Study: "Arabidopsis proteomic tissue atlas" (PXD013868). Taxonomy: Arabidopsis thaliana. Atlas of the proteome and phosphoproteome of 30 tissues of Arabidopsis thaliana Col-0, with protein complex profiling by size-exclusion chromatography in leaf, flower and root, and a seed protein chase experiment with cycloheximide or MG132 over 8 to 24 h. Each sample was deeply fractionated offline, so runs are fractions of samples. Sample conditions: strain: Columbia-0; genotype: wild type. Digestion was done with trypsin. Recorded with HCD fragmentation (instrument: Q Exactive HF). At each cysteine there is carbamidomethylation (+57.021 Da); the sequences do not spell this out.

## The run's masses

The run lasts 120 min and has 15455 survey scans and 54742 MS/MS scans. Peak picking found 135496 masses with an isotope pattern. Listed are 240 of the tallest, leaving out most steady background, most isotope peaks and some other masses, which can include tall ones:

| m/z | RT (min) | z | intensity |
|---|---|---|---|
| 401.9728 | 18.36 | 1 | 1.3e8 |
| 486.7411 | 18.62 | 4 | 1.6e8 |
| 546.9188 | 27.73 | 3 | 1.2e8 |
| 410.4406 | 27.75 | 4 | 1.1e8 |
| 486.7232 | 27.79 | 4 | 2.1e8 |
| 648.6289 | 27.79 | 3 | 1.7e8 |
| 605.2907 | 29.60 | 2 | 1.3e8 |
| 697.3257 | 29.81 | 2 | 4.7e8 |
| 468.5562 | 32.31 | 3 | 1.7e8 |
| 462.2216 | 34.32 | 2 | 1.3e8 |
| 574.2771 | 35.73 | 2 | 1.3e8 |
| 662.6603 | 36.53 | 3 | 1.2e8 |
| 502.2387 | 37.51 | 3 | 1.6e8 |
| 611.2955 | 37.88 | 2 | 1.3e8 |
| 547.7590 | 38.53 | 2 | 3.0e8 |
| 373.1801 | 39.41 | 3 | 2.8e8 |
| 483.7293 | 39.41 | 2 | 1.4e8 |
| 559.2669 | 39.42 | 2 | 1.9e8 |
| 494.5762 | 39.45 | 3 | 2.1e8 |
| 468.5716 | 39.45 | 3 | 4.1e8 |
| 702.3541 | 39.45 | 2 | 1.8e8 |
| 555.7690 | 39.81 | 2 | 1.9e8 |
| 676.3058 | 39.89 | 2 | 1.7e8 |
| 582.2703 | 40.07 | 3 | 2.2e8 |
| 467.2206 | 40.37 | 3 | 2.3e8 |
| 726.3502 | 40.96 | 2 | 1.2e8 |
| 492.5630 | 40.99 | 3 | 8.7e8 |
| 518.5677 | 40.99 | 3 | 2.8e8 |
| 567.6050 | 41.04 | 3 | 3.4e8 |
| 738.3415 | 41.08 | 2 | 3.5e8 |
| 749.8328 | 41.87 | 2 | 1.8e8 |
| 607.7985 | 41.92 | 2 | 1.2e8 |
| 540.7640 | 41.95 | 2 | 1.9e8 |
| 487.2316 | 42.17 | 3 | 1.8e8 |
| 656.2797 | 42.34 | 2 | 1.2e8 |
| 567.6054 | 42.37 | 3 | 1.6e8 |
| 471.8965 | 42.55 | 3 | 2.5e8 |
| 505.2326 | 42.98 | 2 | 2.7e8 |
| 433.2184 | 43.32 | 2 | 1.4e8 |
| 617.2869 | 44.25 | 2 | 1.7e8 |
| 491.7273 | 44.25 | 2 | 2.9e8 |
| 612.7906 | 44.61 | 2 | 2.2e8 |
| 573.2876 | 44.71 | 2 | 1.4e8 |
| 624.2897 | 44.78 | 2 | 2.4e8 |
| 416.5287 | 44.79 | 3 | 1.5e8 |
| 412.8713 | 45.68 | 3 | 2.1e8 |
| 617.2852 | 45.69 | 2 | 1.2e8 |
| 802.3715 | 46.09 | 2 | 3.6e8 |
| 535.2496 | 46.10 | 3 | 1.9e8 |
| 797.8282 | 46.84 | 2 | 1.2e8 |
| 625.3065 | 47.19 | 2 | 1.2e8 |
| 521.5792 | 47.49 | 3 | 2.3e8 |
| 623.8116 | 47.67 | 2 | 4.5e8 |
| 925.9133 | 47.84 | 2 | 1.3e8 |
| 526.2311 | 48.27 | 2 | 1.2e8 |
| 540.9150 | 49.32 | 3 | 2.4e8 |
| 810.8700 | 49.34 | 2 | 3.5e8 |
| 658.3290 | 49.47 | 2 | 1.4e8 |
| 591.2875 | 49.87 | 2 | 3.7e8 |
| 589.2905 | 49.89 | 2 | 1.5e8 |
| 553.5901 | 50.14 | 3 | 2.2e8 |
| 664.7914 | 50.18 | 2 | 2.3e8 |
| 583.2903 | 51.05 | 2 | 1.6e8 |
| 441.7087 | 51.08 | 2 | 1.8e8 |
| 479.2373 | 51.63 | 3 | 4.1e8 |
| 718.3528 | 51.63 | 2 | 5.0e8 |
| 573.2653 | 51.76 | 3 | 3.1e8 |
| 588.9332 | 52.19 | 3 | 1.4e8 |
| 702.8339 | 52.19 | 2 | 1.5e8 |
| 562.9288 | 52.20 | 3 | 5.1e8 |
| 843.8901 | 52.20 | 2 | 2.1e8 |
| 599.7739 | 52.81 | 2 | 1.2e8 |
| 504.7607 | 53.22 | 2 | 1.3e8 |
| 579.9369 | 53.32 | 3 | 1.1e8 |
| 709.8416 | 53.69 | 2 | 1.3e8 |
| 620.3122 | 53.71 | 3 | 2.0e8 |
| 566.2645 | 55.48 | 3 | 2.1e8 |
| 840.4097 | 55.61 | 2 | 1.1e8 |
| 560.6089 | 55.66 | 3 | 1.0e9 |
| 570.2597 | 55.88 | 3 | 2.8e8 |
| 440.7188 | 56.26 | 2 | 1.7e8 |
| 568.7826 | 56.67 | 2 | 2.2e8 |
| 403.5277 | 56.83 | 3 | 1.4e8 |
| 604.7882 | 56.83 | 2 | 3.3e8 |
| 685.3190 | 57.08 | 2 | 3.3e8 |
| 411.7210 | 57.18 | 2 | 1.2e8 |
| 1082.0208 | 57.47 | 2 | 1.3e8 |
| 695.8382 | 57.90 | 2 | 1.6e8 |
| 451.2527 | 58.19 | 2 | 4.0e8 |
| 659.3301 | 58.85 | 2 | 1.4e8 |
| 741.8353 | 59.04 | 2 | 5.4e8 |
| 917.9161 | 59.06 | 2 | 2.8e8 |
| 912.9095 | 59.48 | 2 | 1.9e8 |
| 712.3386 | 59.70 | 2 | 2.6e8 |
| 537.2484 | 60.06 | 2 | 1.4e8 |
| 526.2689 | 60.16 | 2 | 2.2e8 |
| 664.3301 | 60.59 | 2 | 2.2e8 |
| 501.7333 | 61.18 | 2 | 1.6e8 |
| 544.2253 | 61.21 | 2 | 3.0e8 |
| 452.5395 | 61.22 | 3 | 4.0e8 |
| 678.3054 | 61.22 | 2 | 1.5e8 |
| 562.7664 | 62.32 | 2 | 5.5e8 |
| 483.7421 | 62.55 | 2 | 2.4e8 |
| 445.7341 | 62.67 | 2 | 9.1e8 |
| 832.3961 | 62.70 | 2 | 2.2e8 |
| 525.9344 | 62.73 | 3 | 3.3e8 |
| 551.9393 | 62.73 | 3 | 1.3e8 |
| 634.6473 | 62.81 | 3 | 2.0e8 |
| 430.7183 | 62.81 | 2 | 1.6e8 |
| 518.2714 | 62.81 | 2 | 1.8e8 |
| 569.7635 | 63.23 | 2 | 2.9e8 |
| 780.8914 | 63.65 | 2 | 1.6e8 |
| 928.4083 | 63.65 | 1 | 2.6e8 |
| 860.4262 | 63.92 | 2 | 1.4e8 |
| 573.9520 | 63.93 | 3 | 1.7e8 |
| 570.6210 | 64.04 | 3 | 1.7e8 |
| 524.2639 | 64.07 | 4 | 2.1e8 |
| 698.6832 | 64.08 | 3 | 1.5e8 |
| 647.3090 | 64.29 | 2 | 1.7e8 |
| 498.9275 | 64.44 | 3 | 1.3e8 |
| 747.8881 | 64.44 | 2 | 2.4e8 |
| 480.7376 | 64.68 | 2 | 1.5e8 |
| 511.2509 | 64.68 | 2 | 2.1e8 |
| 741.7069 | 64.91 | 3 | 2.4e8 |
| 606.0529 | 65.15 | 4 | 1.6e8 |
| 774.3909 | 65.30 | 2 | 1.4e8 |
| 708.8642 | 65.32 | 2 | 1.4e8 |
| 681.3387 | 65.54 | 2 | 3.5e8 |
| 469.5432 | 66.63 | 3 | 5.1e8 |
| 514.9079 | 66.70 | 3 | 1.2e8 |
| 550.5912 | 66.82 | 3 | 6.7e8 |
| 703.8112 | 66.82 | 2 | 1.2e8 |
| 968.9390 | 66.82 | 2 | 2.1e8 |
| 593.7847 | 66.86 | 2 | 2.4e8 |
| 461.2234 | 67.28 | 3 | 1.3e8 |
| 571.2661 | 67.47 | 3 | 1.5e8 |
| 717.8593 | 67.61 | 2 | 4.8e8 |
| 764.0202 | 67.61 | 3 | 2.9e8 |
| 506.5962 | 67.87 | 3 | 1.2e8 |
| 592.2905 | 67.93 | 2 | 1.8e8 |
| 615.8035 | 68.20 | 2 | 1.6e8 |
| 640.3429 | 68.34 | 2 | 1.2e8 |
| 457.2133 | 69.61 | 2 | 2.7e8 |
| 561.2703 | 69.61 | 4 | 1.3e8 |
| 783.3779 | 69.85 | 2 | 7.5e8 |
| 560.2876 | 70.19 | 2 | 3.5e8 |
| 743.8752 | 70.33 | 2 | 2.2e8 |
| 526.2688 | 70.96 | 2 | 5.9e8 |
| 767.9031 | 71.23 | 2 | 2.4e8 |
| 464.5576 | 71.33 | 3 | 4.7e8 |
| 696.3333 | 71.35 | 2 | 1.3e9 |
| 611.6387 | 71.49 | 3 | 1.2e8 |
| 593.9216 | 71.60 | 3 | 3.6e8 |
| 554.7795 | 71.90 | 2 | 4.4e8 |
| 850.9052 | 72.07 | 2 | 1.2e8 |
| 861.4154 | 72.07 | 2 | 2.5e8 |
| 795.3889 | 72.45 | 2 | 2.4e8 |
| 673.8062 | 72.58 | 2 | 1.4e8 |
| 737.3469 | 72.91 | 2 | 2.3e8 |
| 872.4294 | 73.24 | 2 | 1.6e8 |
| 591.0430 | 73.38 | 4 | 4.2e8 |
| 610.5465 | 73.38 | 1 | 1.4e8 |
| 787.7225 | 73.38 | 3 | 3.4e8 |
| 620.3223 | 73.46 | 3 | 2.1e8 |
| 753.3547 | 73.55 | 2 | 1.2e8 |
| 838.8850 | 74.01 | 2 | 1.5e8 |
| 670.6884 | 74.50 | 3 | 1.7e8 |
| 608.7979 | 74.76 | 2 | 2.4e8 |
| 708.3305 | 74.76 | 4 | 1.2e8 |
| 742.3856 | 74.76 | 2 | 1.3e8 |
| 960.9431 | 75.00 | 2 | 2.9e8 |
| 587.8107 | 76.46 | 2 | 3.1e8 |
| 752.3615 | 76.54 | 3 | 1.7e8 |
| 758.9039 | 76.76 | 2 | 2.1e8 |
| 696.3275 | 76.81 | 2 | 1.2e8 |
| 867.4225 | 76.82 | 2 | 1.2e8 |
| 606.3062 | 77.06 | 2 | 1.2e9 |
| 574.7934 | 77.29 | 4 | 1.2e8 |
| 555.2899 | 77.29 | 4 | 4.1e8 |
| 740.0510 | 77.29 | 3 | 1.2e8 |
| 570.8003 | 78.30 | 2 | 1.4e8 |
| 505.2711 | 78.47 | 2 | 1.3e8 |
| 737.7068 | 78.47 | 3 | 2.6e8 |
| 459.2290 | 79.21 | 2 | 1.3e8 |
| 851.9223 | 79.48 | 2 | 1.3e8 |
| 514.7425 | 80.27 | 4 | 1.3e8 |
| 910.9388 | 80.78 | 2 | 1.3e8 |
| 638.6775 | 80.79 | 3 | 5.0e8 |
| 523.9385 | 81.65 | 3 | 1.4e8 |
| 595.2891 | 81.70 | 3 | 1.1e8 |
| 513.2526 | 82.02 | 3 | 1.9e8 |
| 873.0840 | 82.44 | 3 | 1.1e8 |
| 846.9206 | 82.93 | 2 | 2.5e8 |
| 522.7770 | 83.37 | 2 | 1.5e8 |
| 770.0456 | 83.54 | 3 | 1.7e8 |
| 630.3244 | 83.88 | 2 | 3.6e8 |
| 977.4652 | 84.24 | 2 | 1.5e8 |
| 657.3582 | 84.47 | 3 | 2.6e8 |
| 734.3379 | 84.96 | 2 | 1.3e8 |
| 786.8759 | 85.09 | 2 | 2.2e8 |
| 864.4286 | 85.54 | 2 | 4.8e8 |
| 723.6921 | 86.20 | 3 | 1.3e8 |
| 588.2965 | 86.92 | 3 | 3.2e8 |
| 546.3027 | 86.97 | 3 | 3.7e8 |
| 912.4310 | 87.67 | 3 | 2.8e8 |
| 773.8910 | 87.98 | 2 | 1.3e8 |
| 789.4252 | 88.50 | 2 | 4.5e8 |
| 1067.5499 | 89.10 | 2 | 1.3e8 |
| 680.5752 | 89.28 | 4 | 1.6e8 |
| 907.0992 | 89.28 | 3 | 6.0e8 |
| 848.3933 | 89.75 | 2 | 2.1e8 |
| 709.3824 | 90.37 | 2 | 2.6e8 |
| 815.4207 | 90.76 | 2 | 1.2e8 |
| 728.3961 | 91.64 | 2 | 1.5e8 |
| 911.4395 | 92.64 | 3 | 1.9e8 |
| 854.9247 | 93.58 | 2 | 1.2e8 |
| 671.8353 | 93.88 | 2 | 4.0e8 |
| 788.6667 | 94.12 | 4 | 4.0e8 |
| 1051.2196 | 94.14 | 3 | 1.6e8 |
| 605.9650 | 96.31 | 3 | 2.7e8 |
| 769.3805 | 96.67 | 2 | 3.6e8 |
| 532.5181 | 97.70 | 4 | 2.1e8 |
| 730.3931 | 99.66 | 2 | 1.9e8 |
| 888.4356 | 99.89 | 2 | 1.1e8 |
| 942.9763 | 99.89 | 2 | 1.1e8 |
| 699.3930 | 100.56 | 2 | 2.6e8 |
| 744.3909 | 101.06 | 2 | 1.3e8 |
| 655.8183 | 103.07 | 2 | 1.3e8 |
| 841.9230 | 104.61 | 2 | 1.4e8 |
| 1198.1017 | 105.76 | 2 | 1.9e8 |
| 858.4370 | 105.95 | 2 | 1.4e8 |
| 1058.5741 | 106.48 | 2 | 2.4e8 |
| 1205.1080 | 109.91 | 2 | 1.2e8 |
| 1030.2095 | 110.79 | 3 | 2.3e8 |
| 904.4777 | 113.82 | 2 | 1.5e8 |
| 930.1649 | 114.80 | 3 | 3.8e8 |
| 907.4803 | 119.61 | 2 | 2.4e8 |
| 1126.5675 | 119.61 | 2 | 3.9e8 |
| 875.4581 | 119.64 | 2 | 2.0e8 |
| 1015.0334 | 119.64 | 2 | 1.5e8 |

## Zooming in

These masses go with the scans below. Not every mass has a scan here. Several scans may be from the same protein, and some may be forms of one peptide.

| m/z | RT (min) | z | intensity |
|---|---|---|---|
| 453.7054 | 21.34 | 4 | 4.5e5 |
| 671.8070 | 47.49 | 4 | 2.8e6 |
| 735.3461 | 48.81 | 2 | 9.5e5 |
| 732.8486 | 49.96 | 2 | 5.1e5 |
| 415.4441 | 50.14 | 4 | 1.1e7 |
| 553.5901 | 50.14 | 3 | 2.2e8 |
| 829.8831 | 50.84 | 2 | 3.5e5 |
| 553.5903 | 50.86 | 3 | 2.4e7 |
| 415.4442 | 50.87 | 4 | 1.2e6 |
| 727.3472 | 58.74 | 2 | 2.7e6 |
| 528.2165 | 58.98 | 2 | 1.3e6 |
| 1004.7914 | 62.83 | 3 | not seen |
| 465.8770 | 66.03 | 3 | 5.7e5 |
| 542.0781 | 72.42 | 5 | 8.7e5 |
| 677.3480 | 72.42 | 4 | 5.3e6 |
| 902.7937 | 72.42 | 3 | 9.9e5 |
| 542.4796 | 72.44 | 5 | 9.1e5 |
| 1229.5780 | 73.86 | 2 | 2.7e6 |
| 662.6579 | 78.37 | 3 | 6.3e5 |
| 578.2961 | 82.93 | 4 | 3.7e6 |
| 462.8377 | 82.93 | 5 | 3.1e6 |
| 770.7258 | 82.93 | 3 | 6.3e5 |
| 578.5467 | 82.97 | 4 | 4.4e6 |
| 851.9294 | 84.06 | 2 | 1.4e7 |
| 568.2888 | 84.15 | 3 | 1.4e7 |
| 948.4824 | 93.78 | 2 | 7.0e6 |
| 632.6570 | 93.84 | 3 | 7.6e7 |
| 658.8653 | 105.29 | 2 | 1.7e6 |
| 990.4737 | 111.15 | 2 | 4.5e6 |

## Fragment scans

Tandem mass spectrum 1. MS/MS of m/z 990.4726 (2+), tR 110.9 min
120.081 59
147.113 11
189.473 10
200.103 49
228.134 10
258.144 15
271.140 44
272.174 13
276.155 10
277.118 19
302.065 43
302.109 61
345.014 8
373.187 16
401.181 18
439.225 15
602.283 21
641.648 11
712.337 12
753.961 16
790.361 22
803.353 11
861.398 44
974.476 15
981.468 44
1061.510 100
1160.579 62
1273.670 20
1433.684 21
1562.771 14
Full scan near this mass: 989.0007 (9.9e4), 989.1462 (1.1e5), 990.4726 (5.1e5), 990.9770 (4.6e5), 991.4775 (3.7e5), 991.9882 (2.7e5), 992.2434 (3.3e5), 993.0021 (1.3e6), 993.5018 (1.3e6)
First choice: QAAFECLVSIASTYYEK
Assignment confidence: 99%
Protein: Importin subunit beta-1 (KPNB1, Q9FJD4)
Ion assignments:
120.081	immonium F
147.113	y1
200.103	b2
258.144	y2-H2O
271.140	b3
276.155	y2
277.118	internal FE
373.187	internal CLV
401.181	b4-NH3
439.225	y3
602.283	y4
790.361	y6
861.398	y7
974.476	y8
981.468	prec-H2O++
1061.510	y9
1160.579	y10
1273.670	y11
1433.684	y12

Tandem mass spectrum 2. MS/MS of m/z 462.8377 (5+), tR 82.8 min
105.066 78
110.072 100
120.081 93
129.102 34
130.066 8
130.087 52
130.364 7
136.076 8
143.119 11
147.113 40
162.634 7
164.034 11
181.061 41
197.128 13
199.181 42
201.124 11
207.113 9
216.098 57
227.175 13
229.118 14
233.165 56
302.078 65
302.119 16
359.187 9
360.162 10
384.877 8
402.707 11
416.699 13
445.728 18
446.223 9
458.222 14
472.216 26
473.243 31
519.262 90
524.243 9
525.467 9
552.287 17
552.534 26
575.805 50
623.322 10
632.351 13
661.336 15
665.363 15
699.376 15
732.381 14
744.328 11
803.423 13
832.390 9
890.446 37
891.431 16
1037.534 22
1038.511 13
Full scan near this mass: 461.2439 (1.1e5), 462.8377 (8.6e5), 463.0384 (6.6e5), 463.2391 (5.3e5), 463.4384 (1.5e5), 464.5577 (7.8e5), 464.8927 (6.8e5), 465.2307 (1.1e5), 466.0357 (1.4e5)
First choice: SQLDDHTIHLLFSANRWEK
Assignment confidence: 99%
Protein: Thymidylate kinase (AT9943_LOCUS22599, A0A7G2FHH3)
Ion assignments:
110.072	immonium H
120.081	immonium F
129.102	y1-H2O
130.066	y2-NH3++
130.087	y1-NH3
147.113	y1
199.181	internal LL-CO
201.124	internal LD-CO
216.098	b2
227.175	internal LL
229.118	internal LD
445.728	y7++
519.262	y8++
524.243	b9++
575.805	y9++
632.351	y10++
661.336	y16+++
732.381	y5
803.423	y6
890.446	y7
1037.534	y8

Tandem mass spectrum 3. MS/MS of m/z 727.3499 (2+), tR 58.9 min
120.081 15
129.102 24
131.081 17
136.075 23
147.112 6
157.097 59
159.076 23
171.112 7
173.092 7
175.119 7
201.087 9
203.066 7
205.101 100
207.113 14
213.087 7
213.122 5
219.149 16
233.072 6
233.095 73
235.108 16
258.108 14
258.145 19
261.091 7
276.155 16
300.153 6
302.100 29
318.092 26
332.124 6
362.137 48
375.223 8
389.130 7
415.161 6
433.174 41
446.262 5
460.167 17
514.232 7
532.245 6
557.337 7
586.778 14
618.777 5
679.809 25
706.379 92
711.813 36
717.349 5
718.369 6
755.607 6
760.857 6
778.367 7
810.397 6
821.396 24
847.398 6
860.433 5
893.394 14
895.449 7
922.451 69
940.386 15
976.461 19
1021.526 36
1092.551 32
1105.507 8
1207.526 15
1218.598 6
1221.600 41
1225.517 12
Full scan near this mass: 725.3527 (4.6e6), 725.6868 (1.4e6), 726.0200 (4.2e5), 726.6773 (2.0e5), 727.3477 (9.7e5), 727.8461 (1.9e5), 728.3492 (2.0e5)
First choice: TMEAVTDPYAVEK
Assignment confidence: 99%
Protein: Embryo defective 2423 (EMB2423, F4JF17)
Ion assignments:
129.102	y1-H2O
136.075	immonium Y
147.112	y1
171.112	internal AV
173.092	internal EA-CO
201.087	internal EA
205.101	a2
207.113	internal YA-CO
213.087	internal DP
233.095	b2
235.108	internal YA
258.145	y2-H2O
261.091	internal ME
276.155	y2
300.153	internal EAV
362.137	b3
375.223	y3
415.161	b4-H2O
433.174	b4
446.262	y4
514.232	b5-H2O
532.245	b5
706.379	y6
821.396	y7
922.451	y8
1021.526	y9
1092.551	y10
1221.600	y11

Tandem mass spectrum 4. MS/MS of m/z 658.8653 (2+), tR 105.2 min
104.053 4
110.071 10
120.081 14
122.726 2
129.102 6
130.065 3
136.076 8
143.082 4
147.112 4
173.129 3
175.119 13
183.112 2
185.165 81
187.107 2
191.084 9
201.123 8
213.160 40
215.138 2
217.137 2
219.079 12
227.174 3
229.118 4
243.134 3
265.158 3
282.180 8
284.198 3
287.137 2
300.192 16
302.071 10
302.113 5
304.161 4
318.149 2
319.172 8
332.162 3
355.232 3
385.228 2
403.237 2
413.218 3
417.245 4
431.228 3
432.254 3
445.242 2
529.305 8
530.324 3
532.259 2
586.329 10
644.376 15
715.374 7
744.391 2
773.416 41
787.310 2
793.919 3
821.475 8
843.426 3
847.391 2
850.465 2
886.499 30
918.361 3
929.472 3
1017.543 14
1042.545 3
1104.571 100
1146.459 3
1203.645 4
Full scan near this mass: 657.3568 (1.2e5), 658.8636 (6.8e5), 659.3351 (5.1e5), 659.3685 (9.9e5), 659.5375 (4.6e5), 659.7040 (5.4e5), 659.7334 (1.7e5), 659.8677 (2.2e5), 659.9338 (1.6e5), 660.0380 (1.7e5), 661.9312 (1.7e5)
First choice: LVSMIENLLER
Assignment confidence: 99%
Protein: Conserved oligomeric Golgi complex subunit 5 (COG5, Q9C9V9)
Ion assignments:
104.053	immonium M
175.119	y1
185.165	a2
187.107	internal VS
191.084	internal SM-CO
213.160	b2
215.138	internal IE-CO
219.079	internal SM
227.174	internal LL
243.134	internal IE
282.180	b3-H2O
287.137	y2-NH3
300.192	b3
304.161	y2
318.149	internal VSM
332.162	internal SMI
403.237	a4
413.218	b4-H2O
417.245	y3
431.228	b4
530.324	y4
644.376	y5
773.416	y6
886.499	y7
1017.543	y8
1104.571	y9
1203.645	y10

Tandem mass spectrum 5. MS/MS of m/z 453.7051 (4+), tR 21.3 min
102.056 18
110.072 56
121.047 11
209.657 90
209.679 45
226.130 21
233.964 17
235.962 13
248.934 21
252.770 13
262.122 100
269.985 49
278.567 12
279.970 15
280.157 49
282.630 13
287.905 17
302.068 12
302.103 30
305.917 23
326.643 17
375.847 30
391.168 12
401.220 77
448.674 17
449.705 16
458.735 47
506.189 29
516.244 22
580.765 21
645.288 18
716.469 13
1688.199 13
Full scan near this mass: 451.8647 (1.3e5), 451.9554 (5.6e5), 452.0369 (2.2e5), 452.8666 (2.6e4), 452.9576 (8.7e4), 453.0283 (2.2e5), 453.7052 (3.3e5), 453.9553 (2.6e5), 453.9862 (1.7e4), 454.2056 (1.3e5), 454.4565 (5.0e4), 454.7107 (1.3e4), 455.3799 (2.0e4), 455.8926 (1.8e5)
First choice: HRNDEEDDLENNRR
Assignment confidence: 90%
Protein: Thymidylate kinase (AT9943_LOCUS22599, A0A7G2FHH3)
Ion assignments:
102.056	immonium E
110.072	immonium H
262.122	b4++
280.157	y4++
326.643	b5++
391.168	b6++
401.220	y6++
448.674	b7++
458.735	y7++
506.189	b8++
516.244	y8++
580.765	y9++
645.288	y10++

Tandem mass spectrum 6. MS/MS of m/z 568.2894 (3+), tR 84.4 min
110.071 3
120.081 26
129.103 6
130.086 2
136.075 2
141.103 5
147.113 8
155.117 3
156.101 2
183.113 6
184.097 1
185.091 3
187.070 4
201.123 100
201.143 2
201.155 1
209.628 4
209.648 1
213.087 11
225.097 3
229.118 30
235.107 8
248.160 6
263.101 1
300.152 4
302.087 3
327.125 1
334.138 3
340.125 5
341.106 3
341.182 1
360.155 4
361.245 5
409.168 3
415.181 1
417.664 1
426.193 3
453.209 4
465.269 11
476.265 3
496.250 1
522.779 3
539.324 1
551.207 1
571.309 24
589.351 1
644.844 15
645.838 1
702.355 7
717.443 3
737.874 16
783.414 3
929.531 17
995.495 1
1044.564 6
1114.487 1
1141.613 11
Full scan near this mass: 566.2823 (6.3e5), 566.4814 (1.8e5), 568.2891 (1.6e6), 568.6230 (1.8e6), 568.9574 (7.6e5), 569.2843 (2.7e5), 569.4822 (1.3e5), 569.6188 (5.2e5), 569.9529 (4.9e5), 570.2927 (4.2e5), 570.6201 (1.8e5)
First choice: DLADFPDPDKIDLTK
Assignment confidence: 99%
Protein: Conserved oligomeric Golgi complex subunit 5 (COG5, Q9C9V9)
Ion assignments:
120.081	immonium F
129.103	y1-H2O
130.086	y1-NH3
147.113	y1
185.091	internal PD-CO
187.070	internal AD
201.123	a2
213.087	internal PD
229.118	b2
235.107	internal DF-CO
248.160	y2
263.101	internal DF
300.152	b3
334.138	internal ADF
341.182	internal PDK
360.155	internal DFP
361.245	y3
415.181	b4
465.269	y8++
476.265	y4
522.779	y9++
571.309	y10++
589.351	y5
644.844	y11++
702.355	y12++
717.443	y6
737.874	y13++
929.531	y8
1044.564	y9
1114.487	b10
1141.613	y10

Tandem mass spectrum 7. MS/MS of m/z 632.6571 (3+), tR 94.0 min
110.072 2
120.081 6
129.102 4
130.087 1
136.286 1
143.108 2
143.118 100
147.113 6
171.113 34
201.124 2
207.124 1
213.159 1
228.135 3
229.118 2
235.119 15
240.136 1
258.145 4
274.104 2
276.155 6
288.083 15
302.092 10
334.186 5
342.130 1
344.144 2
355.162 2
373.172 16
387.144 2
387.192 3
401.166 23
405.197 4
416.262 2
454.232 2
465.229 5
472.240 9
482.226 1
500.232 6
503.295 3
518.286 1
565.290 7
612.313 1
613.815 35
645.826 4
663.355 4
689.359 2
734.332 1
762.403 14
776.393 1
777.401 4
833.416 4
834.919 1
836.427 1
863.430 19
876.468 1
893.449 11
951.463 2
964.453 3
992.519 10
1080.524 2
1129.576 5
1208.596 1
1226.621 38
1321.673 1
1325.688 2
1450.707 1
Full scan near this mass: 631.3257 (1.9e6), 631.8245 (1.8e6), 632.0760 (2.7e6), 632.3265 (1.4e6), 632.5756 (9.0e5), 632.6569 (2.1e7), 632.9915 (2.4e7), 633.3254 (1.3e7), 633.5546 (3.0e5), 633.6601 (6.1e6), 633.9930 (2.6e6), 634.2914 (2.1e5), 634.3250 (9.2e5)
First choice: AVGDDIVPHVMPFIEEK
Assignment confidence: 99%
Protein: Importin subunit beta-1 (KPNB1, Q9FJD4)
Ion assignments:
110.072	immonium H
120.081	immonium F
129.102	y1-H2O
130.087	y1-NH3
143.118	a2
147.113	y1
171.113	b2
201.124	internal DI-CO
207.124	internal PH-CO
228.135	b3
229.118	internal DI
235.119	internal PH
258.145	y2-H2O
276.155	y2
288.083	internal GDD
334.186	internal VPH
344.144	internal DDI
387.192	y3-H2O
401.166	internal GDDI
405.197	y3
465.229	internal PHVM
518.286	y4
565.290	y9++
613.815	y10++
663.355	y11++
762.403	y6
777.401	y13++
834.919	y14++
863.430	y15++
893.449	y7
992.519	y8
1129.576	y9
1208.596	y10-H2O
1226.621	y10
1325.688	y11
Another precursor seems to contribute: VLHDPIRETDNIVADFGESAIGR [z=4] - b2 213.159, y4 416.262, y5 503.295, y7 689.359, y8 836.427

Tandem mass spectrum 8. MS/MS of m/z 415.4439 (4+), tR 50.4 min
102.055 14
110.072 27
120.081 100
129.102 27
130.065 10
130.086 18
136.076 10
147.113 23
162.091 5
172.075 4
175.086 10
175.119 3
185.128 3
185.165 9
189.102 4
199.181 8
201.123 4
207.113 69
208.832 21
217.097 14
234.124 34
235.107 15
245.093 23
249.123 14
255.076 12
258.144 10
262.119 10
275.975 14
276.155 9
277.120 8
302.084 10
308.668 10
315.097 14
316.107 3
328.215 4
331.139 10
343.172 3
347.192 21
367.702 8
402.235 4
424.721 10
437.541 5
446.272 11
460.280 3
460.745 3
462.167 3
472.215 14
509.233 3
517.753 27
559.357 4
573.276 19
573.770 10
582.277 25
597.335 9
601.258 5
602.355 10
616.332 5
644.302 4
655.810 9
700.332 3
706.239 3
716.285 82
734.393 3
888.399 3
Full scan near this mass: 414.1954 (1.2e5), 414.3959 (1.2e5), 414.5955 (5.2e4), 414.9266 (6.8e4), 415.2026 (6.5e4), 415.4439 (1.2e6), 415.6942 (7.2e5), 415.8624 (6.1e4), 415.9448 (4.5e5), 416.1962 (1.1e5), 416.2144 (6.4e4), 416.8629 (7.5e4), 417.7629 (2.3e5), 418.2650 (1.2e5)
First choice: NFSFEDANHHIAEK
Assignment confidence: 99%
Protein: NADH dehydrogenase [ubiquinone] 1 alpha subcomplex subunit 9, mitochondrial (At2g20360, Q9SK66)
Ion assignments:
102.055	immonium E
110.072	immonium H
120.081	immonium F
129.102	y1-H2O
130.086	y1-NH3
147.113	y1
185.128	internal IA
207.113	internal FS-CO
217.097	internal FS-H2O
234.124	a2
235.107	internal FS
245.093	b2-NH3
249.123	internal FE-CO
258.144	y2-H2O
262.119	b2
276.155	y2
277.120	internal FE
331.139	b3-H2O
347.192	y3
367.702	y6++
424.721	y7++
437.541	y11+++
460.280	y4
517.753	y9++
573.276	y10-H2O++
582.277	y10++
597.335	y5
655.810	y11++
734.393	y6

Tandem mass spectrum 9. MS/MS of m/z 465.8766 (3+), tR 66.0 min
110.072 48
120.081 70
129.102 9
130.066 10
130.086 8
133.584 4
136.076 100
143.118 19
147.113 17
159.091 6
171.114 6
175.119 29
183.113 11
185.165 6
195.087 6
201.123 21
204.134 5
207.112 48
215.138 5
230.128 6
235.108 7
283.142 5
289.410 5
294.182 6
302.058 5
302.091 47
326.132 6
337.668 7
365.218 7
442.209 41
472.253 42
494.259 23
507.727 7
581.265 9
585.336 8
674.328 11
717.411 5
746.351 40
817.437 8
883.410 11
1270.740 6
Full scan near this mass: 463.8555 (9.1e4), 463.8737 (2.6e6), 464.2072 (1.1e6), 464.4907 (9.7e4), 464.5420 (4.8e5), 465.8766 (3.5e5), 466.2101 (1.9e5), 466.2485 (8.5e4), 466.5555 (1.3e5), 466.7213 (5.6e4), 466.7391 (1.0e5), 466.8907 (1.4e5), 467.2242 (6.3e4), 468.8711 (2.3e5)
First choice: not identified

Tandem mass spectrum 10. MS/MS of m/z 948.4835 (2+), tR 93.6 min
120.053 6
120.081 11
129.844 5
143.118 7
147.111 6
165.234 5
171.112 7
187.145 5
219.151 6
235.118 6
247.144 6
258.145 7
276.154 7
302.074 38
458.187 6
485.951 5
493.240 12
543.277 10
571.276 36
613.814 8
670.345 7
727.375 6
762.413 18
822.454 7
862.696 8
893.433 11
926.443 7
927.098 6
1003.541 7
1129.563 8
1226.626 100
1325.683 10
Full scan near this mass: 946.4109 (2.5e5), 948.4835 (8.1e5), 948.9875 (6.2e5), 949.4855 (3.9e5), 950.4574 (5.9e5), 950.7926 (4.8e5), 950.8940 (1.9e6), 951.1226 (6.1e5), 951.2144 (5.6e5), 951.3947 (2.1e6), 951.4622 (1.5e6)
The same neutral mass as scan 7, at another charge and at about the same time. The peaks in common include scan 7's y1, y2, y6, y7, y9, y10, y10++ and y11.
First choice: AVGDDIVPHVMPFIEEK
Assignment confidence: 99%
Protein: Importin subunit beta-1 (KPNB1, Q9FJD4)
Ion assignments:
120.081	immonium F
143.118	a2
147.111	y1
171.112	b2
235.118	internal PH
258.145	y2-H2O
276.154	y2
458.187	b5
543.277	a6
571.276	b6
613.814	y10++
670.345	b7
762.413	y6
893.433	y7
1003.541	b10
1129.563	y9
1226.626	y10
1325.683	y11

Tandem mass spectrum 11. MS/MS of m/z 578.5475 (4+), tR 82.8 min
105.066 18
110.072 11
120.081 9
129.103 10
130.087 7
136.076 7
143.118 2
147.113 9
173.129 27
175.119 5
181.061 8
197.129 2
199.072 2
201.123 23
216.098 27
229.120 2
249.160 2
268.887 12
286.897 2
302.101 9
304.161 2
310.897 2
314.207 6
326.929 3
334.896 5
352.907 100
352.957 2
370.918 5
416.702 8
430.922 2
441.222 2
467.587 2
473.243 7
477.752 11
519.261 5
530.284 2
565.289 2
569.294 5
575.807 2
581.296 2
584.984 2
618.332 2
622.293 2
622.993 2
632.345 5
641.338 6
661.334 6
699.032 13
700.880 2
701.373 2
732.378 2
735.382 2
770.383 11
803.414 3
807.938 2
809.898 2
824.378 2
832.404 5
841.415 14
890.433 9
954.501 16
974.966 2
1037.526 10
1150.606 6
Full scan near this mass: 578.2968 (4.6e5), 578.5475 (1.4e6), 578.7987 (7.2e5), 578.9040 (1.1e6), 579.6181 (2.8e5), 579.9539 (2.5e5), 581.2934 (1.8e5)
First choice: SQLDDHTIHLLFSANRWEK as its M+1 isotope
Assignment confidence: 99%
Protein: Thymidylate kinase (AT9943_LOCUS22599, A0A7G2FHH3)
Ion assignments:
110.072	immonium H
120.081	immonium F
129.103	y1-H2O
130.087	y1-NH3
147.113	y1
199.072	b2-NH3
216.098	b2
467.587	y11+++
519.261	y8++
575.807	y9++
618.332	y4
622.993	y15+++
632.345	y10++
661.334	y16+++
699.032	y17+++
700.880	y11++
732.378	y5
803.414	y6
807.938	y13++
890.433	y7
1037.526	y8
1150.606	y9

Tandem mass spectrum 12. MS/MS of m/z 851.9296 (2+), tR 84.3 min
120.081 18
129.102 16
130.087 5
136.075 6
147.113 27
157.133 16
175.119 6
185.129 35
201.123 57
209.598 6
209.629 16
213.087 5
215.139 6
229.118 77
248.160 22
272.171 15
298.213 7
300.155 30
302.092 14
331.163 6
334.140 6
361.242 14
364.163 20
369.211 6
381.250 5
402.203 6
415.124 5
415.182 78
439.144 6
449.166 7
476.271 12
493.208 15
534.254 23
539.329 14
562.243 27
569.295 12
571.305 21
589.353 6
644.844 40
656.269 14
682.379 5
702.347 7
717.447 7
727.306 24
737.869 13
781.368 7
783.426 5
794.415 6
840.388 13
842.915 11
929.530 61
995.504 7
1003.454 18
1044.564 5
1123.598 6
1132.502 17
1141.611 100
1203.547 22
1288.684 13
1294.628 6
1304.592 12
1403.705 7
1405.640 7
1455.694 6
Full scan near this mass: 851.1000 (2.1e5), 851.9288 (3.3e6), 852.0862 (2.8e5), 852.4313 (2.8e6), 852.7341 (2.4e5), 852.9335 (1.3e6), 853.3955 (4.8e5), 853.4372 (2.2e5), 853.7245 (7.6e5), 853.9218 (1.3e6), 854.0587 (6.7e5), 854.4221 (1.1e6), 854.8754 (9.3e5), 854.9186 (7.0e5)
Same neutral mass as scan 6, at another charge and at about the same time. Shared peaks include scan 6's y6, y8, y9, y10, y10++, y11++, y12++ and y13++.
First choice: DLADFPDPDKIDLTK
Assignment confidence: 99%
Protein: Conserved oligomeric Golgi complex subunit 5 (COG5, Q9C9V9)
Ion assignments:
120.081	immonium F
129.102	y1-H2O
130.087	y1-NH3
147.113	y1
201.123	a2
213.087	internal PD
215.139	internal LT
229.118	b2
248.160	y2
300.155	b3
334.140	internal ADF
361.242	y3
415.182	b4
476.271	y4
534.254	a5
562.243	b5
569.295	internal PDKID
571.305	y10++
589.353	y5
644.844	y11++
682.379	internal PDKIDL
702.347	y12++
717.447	y6
737.869	y13++
794.415	y14++
842.915	prec-H2O++
929.530	y8
1044.564	y9
1123.598	y10-H2O
1141.611	y10
1288.684	y11
1403.705	y12
1455.694	b13
Another precursor seems to contribute: IALTTAEYLAYECGK [z=2] - b2 185.129, b3 298.213, y3 364.163, y4 493.208, y5 656.269, y6 727.306, y7 840.388, y8 1003.454, y9 1132.502

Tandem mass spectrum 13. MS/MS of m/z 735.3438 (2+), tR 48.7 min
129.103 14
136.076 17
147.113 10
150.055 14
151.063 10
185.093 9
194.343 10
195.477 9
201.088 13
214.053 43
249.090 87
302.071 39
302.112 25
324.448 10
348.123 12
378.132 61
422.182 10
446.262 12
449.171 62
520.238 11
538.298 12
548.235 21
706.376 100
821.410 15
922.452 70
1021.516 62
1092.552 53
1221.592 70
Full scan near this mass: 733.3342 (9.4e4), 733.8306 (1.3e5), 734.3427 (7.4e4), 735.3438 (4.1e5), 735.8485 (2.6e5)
Relative to scan 3, the neutral mass is about 15.99 Da heavier. The peaks in common include scan 3's y1, y4, y6, y7, y8, y9, y10 and y11. Moved by the same mass: that scan's b2 to 249.090, b3 to 378.132, b4 to 449.171, b5 to 548.235.
First choice: TM[Oxidation]EAVTDPYAVEK
Assignment confidence: 99%
Protein: Embryo defective 2423 (EMB2423, F4JF17)
Ion assignments:
129.103	y1-H2O
136.076	immonium Y
147.113	y1
185.093	b2-CH4SO
201.088	internal EA
249.090	b2
348.123	internal M[Oxidation]EA
378.132	b3
446.262	y4
449.171	b4
548.235	b5
706.376	y6
821.410	y7
922.452	y8
1021.516	y9
1092.552	y10
1221.592	y11

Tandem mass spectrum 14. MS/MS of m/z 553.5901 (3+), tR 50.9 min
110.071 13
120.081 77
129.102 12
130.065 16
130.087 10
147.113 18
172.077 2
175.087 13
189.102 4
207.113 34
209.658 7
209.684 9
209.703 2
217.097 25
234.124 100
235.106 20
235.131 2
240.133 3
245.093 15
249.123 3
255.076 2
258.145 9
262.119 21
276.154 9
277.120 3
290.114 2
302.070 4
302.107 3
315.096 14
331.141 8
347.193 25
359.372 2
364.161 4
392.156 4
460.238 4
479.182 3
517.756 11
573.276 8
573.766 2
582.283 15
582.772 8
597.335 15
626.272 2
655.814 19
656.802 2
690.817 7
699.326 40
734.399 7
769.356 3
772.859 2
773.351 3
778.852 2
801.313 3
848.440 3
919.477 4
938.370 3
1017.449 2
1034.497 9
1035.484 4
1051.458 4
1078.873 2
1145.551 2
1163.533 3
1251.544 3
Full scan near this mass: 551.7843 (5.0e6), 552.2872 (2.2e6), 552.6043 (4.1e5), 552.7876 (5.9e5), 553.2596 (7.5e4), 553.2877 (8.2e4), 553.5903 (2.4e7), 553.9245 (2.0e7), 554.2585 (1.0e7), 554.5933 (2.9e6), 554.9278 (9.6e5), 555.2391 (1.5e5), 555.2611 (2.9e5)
Same neutral mass as scan 8, at another charge and at about the same time. Shared peaks include scan 8's y1, y2, y3, y5, y6, y9++, y10++ and y11++.
First choice: NFSFEDANHHIAEK
Assignment confidence: 99%
Protein: NADH dehydrogenase [ubiquinone] 1 alpha subcomplex subunit 9, mitochondrial (At2g20360, Q9SK66)
Ion assignments:
110.071	immonium H
120.081	immonium F
129.102	y1-H2O
130.087	y1-NH3
147.113	y1
207.113	internal FS-CO
217.097	internal FS-H2O
234.124	a2
235.106	internal FS
245.093	b2-NH3
249.123	internal FE-CO
258.145	y2-H2O
262.119	b2
276.154	y2
277.120	internal FE
331.141	b3-H2O
347.193	y3
460.238	y8++
517.756	y9++
573.276	y10-H2O++
573.766	y10-NH3++
582.283	y10++
597.335	y5
655.814	y11++
690.817	y12-NH3++
699.326	y12++
734.399	y6
772.859	y13++
848.440	y7
919.477	y8
1034.497	y9
1145.551	y10-H2O
1163.533	y10

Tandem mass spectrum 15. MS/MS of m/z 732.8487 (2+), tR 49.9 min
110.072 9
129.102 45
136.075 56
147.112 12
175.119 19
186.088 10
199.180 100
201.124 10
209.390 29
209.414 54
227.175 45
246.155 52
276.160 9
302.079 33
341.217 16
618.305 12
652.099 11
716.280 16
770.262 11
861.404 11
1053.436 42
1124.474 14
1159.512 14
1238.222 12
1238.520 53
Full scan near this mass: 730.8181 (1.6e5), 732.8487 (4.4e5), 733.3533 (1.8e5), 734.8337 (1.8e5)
First choice: IINASDAM[Oxidation]EEVEK
Assignment confidence: 90%
Protein: Thymidylate kinase (AT9943_LOCUS22599, A0A7G2FHH3)
Ion assignments:
129.102	y1-H2O
147.112	y1
186.088	internal NA
199.180	a2
227.175	b2
341.217	b3
1053.436	y9
1124.474	y10
1238.520	y11

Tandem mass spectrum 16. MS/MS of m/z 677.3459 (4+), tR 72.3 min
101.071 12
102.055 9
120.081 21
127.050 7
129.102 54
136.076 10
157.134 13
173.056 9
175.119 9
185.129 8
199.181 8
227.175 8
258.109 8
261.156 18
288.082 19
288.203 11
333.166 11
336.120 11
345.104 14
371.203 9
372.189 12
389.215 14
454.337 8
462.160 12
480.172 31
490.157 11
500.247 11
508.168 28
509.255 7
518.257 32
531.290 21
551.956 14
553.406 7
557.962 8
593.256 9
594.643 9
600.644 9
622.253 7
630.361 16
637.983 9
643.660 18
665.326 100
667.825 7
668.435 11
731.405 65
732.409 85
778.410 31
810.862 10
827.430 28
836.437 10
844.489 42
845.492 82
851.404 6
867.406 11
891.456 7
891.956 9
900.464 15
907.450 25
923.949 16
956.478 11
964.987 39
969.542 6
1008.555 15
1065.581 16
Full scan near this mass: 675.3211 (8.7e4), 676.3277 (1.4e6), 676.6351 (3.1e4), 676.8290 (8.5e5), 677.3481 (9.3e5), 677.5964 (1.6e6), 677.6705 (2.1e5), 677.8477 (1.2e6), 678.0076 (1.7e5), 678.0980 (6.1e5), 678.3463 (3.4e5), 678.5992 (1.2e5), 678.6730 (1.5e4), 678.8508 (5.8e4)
First choice: KVLIVDWDVHHGNGTQEIFEQNK
Assignment confidence: 99%
Protein: Histone deacetylase 15 (HDA15, Q8GXJ1)
Ion assignments:
101.071	immonium Q
102.055	immonium E
120.081	immonium F
129.102	y1-H2O
261.156	y2
333.166	y5++
371.203	y3-H2O
372.189	y3-NH3
389.215	y3
454.337	b4
500.247	y4-H2O
509.255	y8-H2O++
518.257	y4
553.406	b5
557.962	b15+++
600.644	b16+++
643.660	b17+++
665.326	y5
668.435	b6
778.410	y6
827.430	b15-H2O++
836.437	b15++
891.456	b16-H2O++
891.956	b16-NH3++
900.464	b16++
907.450	y7
956.478	b17-NH3++
964.987	b17++
969.542	b8

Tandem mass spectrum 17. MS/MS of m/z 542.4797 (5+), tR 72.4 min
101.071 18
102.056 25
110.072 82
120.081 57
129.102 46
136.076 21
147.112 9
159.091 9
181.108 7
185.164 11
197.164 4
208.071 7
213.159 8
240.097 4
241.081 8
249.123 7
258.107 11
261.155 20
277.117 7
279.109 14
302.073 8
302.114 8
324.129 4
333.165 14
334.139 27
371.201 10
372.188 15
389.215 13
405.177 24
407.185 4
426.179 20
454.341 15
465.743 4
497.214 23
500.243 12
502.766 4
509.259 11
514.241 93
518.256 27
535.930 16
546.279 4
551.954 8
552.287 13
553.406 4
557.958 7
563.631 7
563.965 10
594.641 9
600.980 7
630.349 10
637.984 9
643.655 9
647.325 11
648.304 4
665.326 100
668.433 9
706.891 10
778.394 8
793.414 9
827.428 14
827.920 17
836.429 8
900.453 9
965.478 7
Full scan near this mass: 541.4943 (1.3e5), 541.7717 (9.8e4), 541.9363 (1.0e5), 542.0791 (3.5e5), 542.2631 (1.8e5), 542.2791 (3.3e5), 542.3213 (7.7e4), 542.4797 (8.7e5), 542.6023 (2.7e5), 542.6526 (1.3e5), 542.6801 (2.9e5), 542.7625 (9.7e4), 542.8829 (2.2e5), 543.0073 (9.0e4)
First choice: KVLIVDWDVHHGNGTQEIFEQNK as its M+2 isotope
Assignment confidence: 95%
Protein: Histone deacetylase 15 (HDA15, Q8GXJ1)
Ion assignments:
101.071	immonium Q
102.056	immonium E
110.072	immonium H
120.081	immonium F
129.102	y1-H2O
147.112	y1
159.091	immonium W
185.164	internal VL-CO
213.159	internal VL
240.097	internal QE-H2O
249.123	internal FE-CO
258.107	internal QE
261.155	y2
277.117	internal FE
302.114	internal DW
333.165	y5++
371.201	y3-H2O
372.188	y3-NH3
389.215	y3
405.177	internal FEQ
454.341	b4
500.243	y4-H2O
509.259	y8-H2O++
518.256	y4
553.406	b5
557.958	b15+++
643.655	b17+++
647.325	y5-H2O
648.304	y5-NH3
665.326	y5
668.433	b6
778.394	y6
827.428	b15-H2O++
827.920	b15-NH3++
836.429	b15++
900.453	b16++

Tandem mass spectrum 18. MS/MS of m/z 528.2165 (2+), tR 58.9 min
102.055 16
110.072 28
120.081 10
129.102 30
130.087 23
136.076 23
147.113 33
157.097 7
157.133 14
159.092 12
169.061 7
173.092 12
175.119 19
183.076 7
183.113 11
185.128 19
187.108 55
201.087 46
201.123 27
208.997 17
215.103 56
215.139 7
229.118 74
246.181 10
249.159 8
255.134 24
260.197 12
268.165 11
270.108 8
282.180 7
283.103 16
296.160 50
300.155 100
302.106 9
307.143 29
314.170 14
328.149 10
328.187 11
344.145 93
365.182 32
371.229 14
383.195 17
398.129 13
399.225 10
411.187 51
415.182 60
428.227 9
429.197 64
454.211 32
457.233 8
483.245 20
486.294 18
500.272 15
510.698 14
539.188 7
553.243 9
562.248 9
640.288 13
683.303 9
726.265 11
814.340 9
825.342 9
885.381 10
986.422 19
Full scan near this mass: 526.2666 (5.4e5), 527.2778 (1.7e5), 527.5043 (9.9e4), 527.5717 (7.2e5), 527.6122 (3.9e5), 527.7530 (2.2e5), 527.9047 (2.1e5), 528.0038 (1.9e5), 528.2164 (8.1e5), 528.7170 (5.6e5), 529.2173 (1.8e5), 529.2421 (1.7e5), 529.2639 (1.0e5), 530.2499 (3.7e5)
First choice: EGNDWFCK
Assignment confidence: 90%
Protein: BTB/POZ domain-containing protein At3g44820 (At3g44820, Q9FYC8)
Ion assignments:
102.055	a1
120.081	immonium F
129.102	y1-H2O
130.087	y1-NH3
147.113	y1
159.092	immonium W
169.061	b2-H2O
283.103	b3-H2O
307.143	y2
398.129	b4-H2O
454.211	y3
640.288	y4

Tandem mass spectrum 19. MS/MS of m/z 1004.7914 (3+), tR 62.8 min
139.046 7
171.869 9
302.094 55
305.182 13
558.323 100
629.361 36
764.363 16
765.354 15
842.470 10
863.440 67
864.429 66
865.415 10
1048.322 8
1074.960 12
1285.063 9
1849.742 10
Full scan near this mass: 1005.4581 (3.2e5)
First choice: HVNGGDIAVPCSGEECSN[Deamidated]GDINVAPGVSAK as its M+1 isotope
Assignment confidence: 55%
Protein: Histone deacetylase 15 (HDA15, Q8GXJ1), if the peptide is right
Ion assignments:
305.182	y3
558.323	y6
629.361	y7
764.363	b8
842.470	y9
863.440	b9
1074.960	y21++

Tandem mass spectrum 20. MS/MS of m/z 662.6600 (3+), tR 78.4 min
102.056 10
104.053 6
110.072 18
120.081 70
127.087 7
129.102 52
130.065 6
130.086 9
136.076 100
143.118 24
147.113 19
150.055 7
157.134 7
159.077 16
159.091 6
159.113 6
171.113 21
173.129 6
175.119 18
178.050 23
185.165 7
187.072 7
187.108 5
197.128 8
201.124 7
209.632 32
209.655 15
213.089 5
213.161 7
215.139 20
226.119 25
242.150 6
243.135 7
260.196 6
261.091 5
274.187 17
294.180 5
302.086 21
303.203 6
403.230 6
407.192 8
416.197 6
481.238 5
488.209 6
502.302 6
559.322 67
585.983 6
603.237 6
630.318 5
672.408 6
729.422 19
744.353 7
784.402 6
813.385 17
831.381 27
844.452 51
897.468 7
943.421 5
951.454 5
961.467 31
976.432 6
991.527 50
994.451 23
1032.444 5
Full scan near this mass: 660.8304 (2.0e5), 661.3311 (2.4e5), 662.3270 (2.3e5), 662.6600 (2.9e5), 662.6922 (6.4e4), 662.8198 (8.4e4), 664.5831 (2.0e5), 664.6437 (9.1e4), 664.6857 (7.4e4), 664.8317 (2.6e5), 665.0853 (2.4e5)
First choice: none found

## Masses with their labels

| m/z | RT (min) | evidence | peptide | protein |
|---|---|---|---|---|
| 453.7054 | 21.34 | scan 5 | HRNDEEDDLENNRR | Thymidylate kinase (A0A7G2FHH3) |
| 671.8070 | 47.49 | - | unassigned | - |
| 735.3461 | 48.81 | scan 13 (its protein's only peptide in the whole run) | TM[Oxidation]EAVTDPYAVEK | Embryo defective 2423 (F4JF17) (rests on one peptide) |
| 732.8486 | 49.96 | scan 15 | IINASDAM[Oxidation]EEVEK | Thymidylate kinase (A0A7G2FHH3) |
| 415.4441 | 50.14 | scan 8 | NFSFEDANHHIAEK | At2g20360 |
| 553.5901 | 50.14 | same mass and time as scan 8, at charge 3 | NFSFEDANHHIAEK | At2g20360 |
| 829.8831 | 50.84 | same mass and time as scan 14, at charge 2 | NFSFEDANHHIAEK | At2g20360 |
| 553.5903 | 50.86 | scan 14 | NFSFEDANHHIAEK | At2g20360 |
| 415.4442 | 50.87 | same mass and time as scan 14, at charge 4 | NFSFEDANHHIAEK | At2g20360 |
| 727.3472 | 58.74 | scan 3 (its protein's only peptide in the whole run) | TMEAVTDPYAVEK | Embryo defective 2423 (F4JF17) (rests on one peptide) |
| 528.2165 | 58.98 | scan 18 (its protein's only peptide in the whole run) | EGNDWFCK | At3g44820 (rests on one peptide) |
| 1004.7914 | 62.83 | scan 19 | HVNGGDIAVPCSGEECSN[Deamidated]GDINVAPGVSAK as its M+1 isotope (uncertain) | HDA15, if the peptide is right |
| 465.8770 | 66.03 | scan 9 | unassigned | - |
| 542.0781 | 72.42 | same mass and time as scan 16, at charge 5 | KVLIVDWDVHHGNGTQEIFEQNK | HDA15 |
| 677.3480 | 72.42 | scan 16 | KVLIVDWDVHHGNGTQEIFEQNK | HDA15 |
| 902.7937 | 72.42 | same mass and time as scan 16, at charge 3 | KVLIVDWDVHHGNGTQEIFEQNK | HDA15 |
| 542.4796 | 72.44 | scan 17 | KVLIVDWDVHHGNGTQEIFEQNK as its M+2 isotope | HDA15 |
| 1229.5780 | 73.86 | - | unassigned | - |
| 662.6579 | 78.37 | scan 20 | unassigned | - |
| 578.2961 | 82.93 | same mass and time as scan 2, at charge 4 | SQLDDHTIHLLFSANRWEK | Thymidylate kinase (A0A7G2FHH3) |
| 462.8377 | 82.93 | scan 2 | SQLDDHTIHLLFSANRWEK | Thymidylate kinase (A0A7G2FHH3) |
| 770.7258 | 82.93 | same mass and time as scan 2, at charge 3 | SQLDDHTIHLLFSANRWEK | Thymidylate kinase (A0A7G2FHH3) |
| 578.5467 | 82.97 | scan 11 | SQLDDHTIHLLFSANRWEK as its M+1 isotope | Thymidylate kinase (A0A7G2FHH3) |
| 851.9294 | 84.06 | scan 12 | DLADFPDPDKIDLTK | COG5 |
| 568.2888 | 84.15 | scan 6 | DLADFPDPDKIDLTK | COG5 |
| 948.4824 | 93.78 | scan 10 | AVGDDIVPHVMPFIEEK | KPNB1 |
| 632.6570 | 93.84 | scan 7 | AVGDDIVPHVMPFIEEK | KPNB1 |
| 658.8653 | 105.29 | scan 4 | LVSMIENLLER | COG5 |
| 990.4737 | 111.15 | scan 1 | QAAFECLVSIASTYYEK | KPNB1 |

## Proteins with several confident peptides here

- Scans 1, 7 and 10: 2 peptides of Importin subunit beta-1 (KPNB1, Q9FJD4). These scans cover residues 237-253 and 359-375 of its 870 residues.
- Scans 2, 5, 11 and 15: 3 peptides of Thymidylate kinase (AT9943_LOCUS22599, A0A7G2FHH3). These scans cover residues 114-132, 226-238 and 388-401 of its 854 residues.
- Scans 4, 6 and 12: 2 peptides of Conserved oligomeric Golgi complex subunit 5 (COG5, Q9C9V9). These scans cover residues 182-196 and 411-421 of its 832 residues.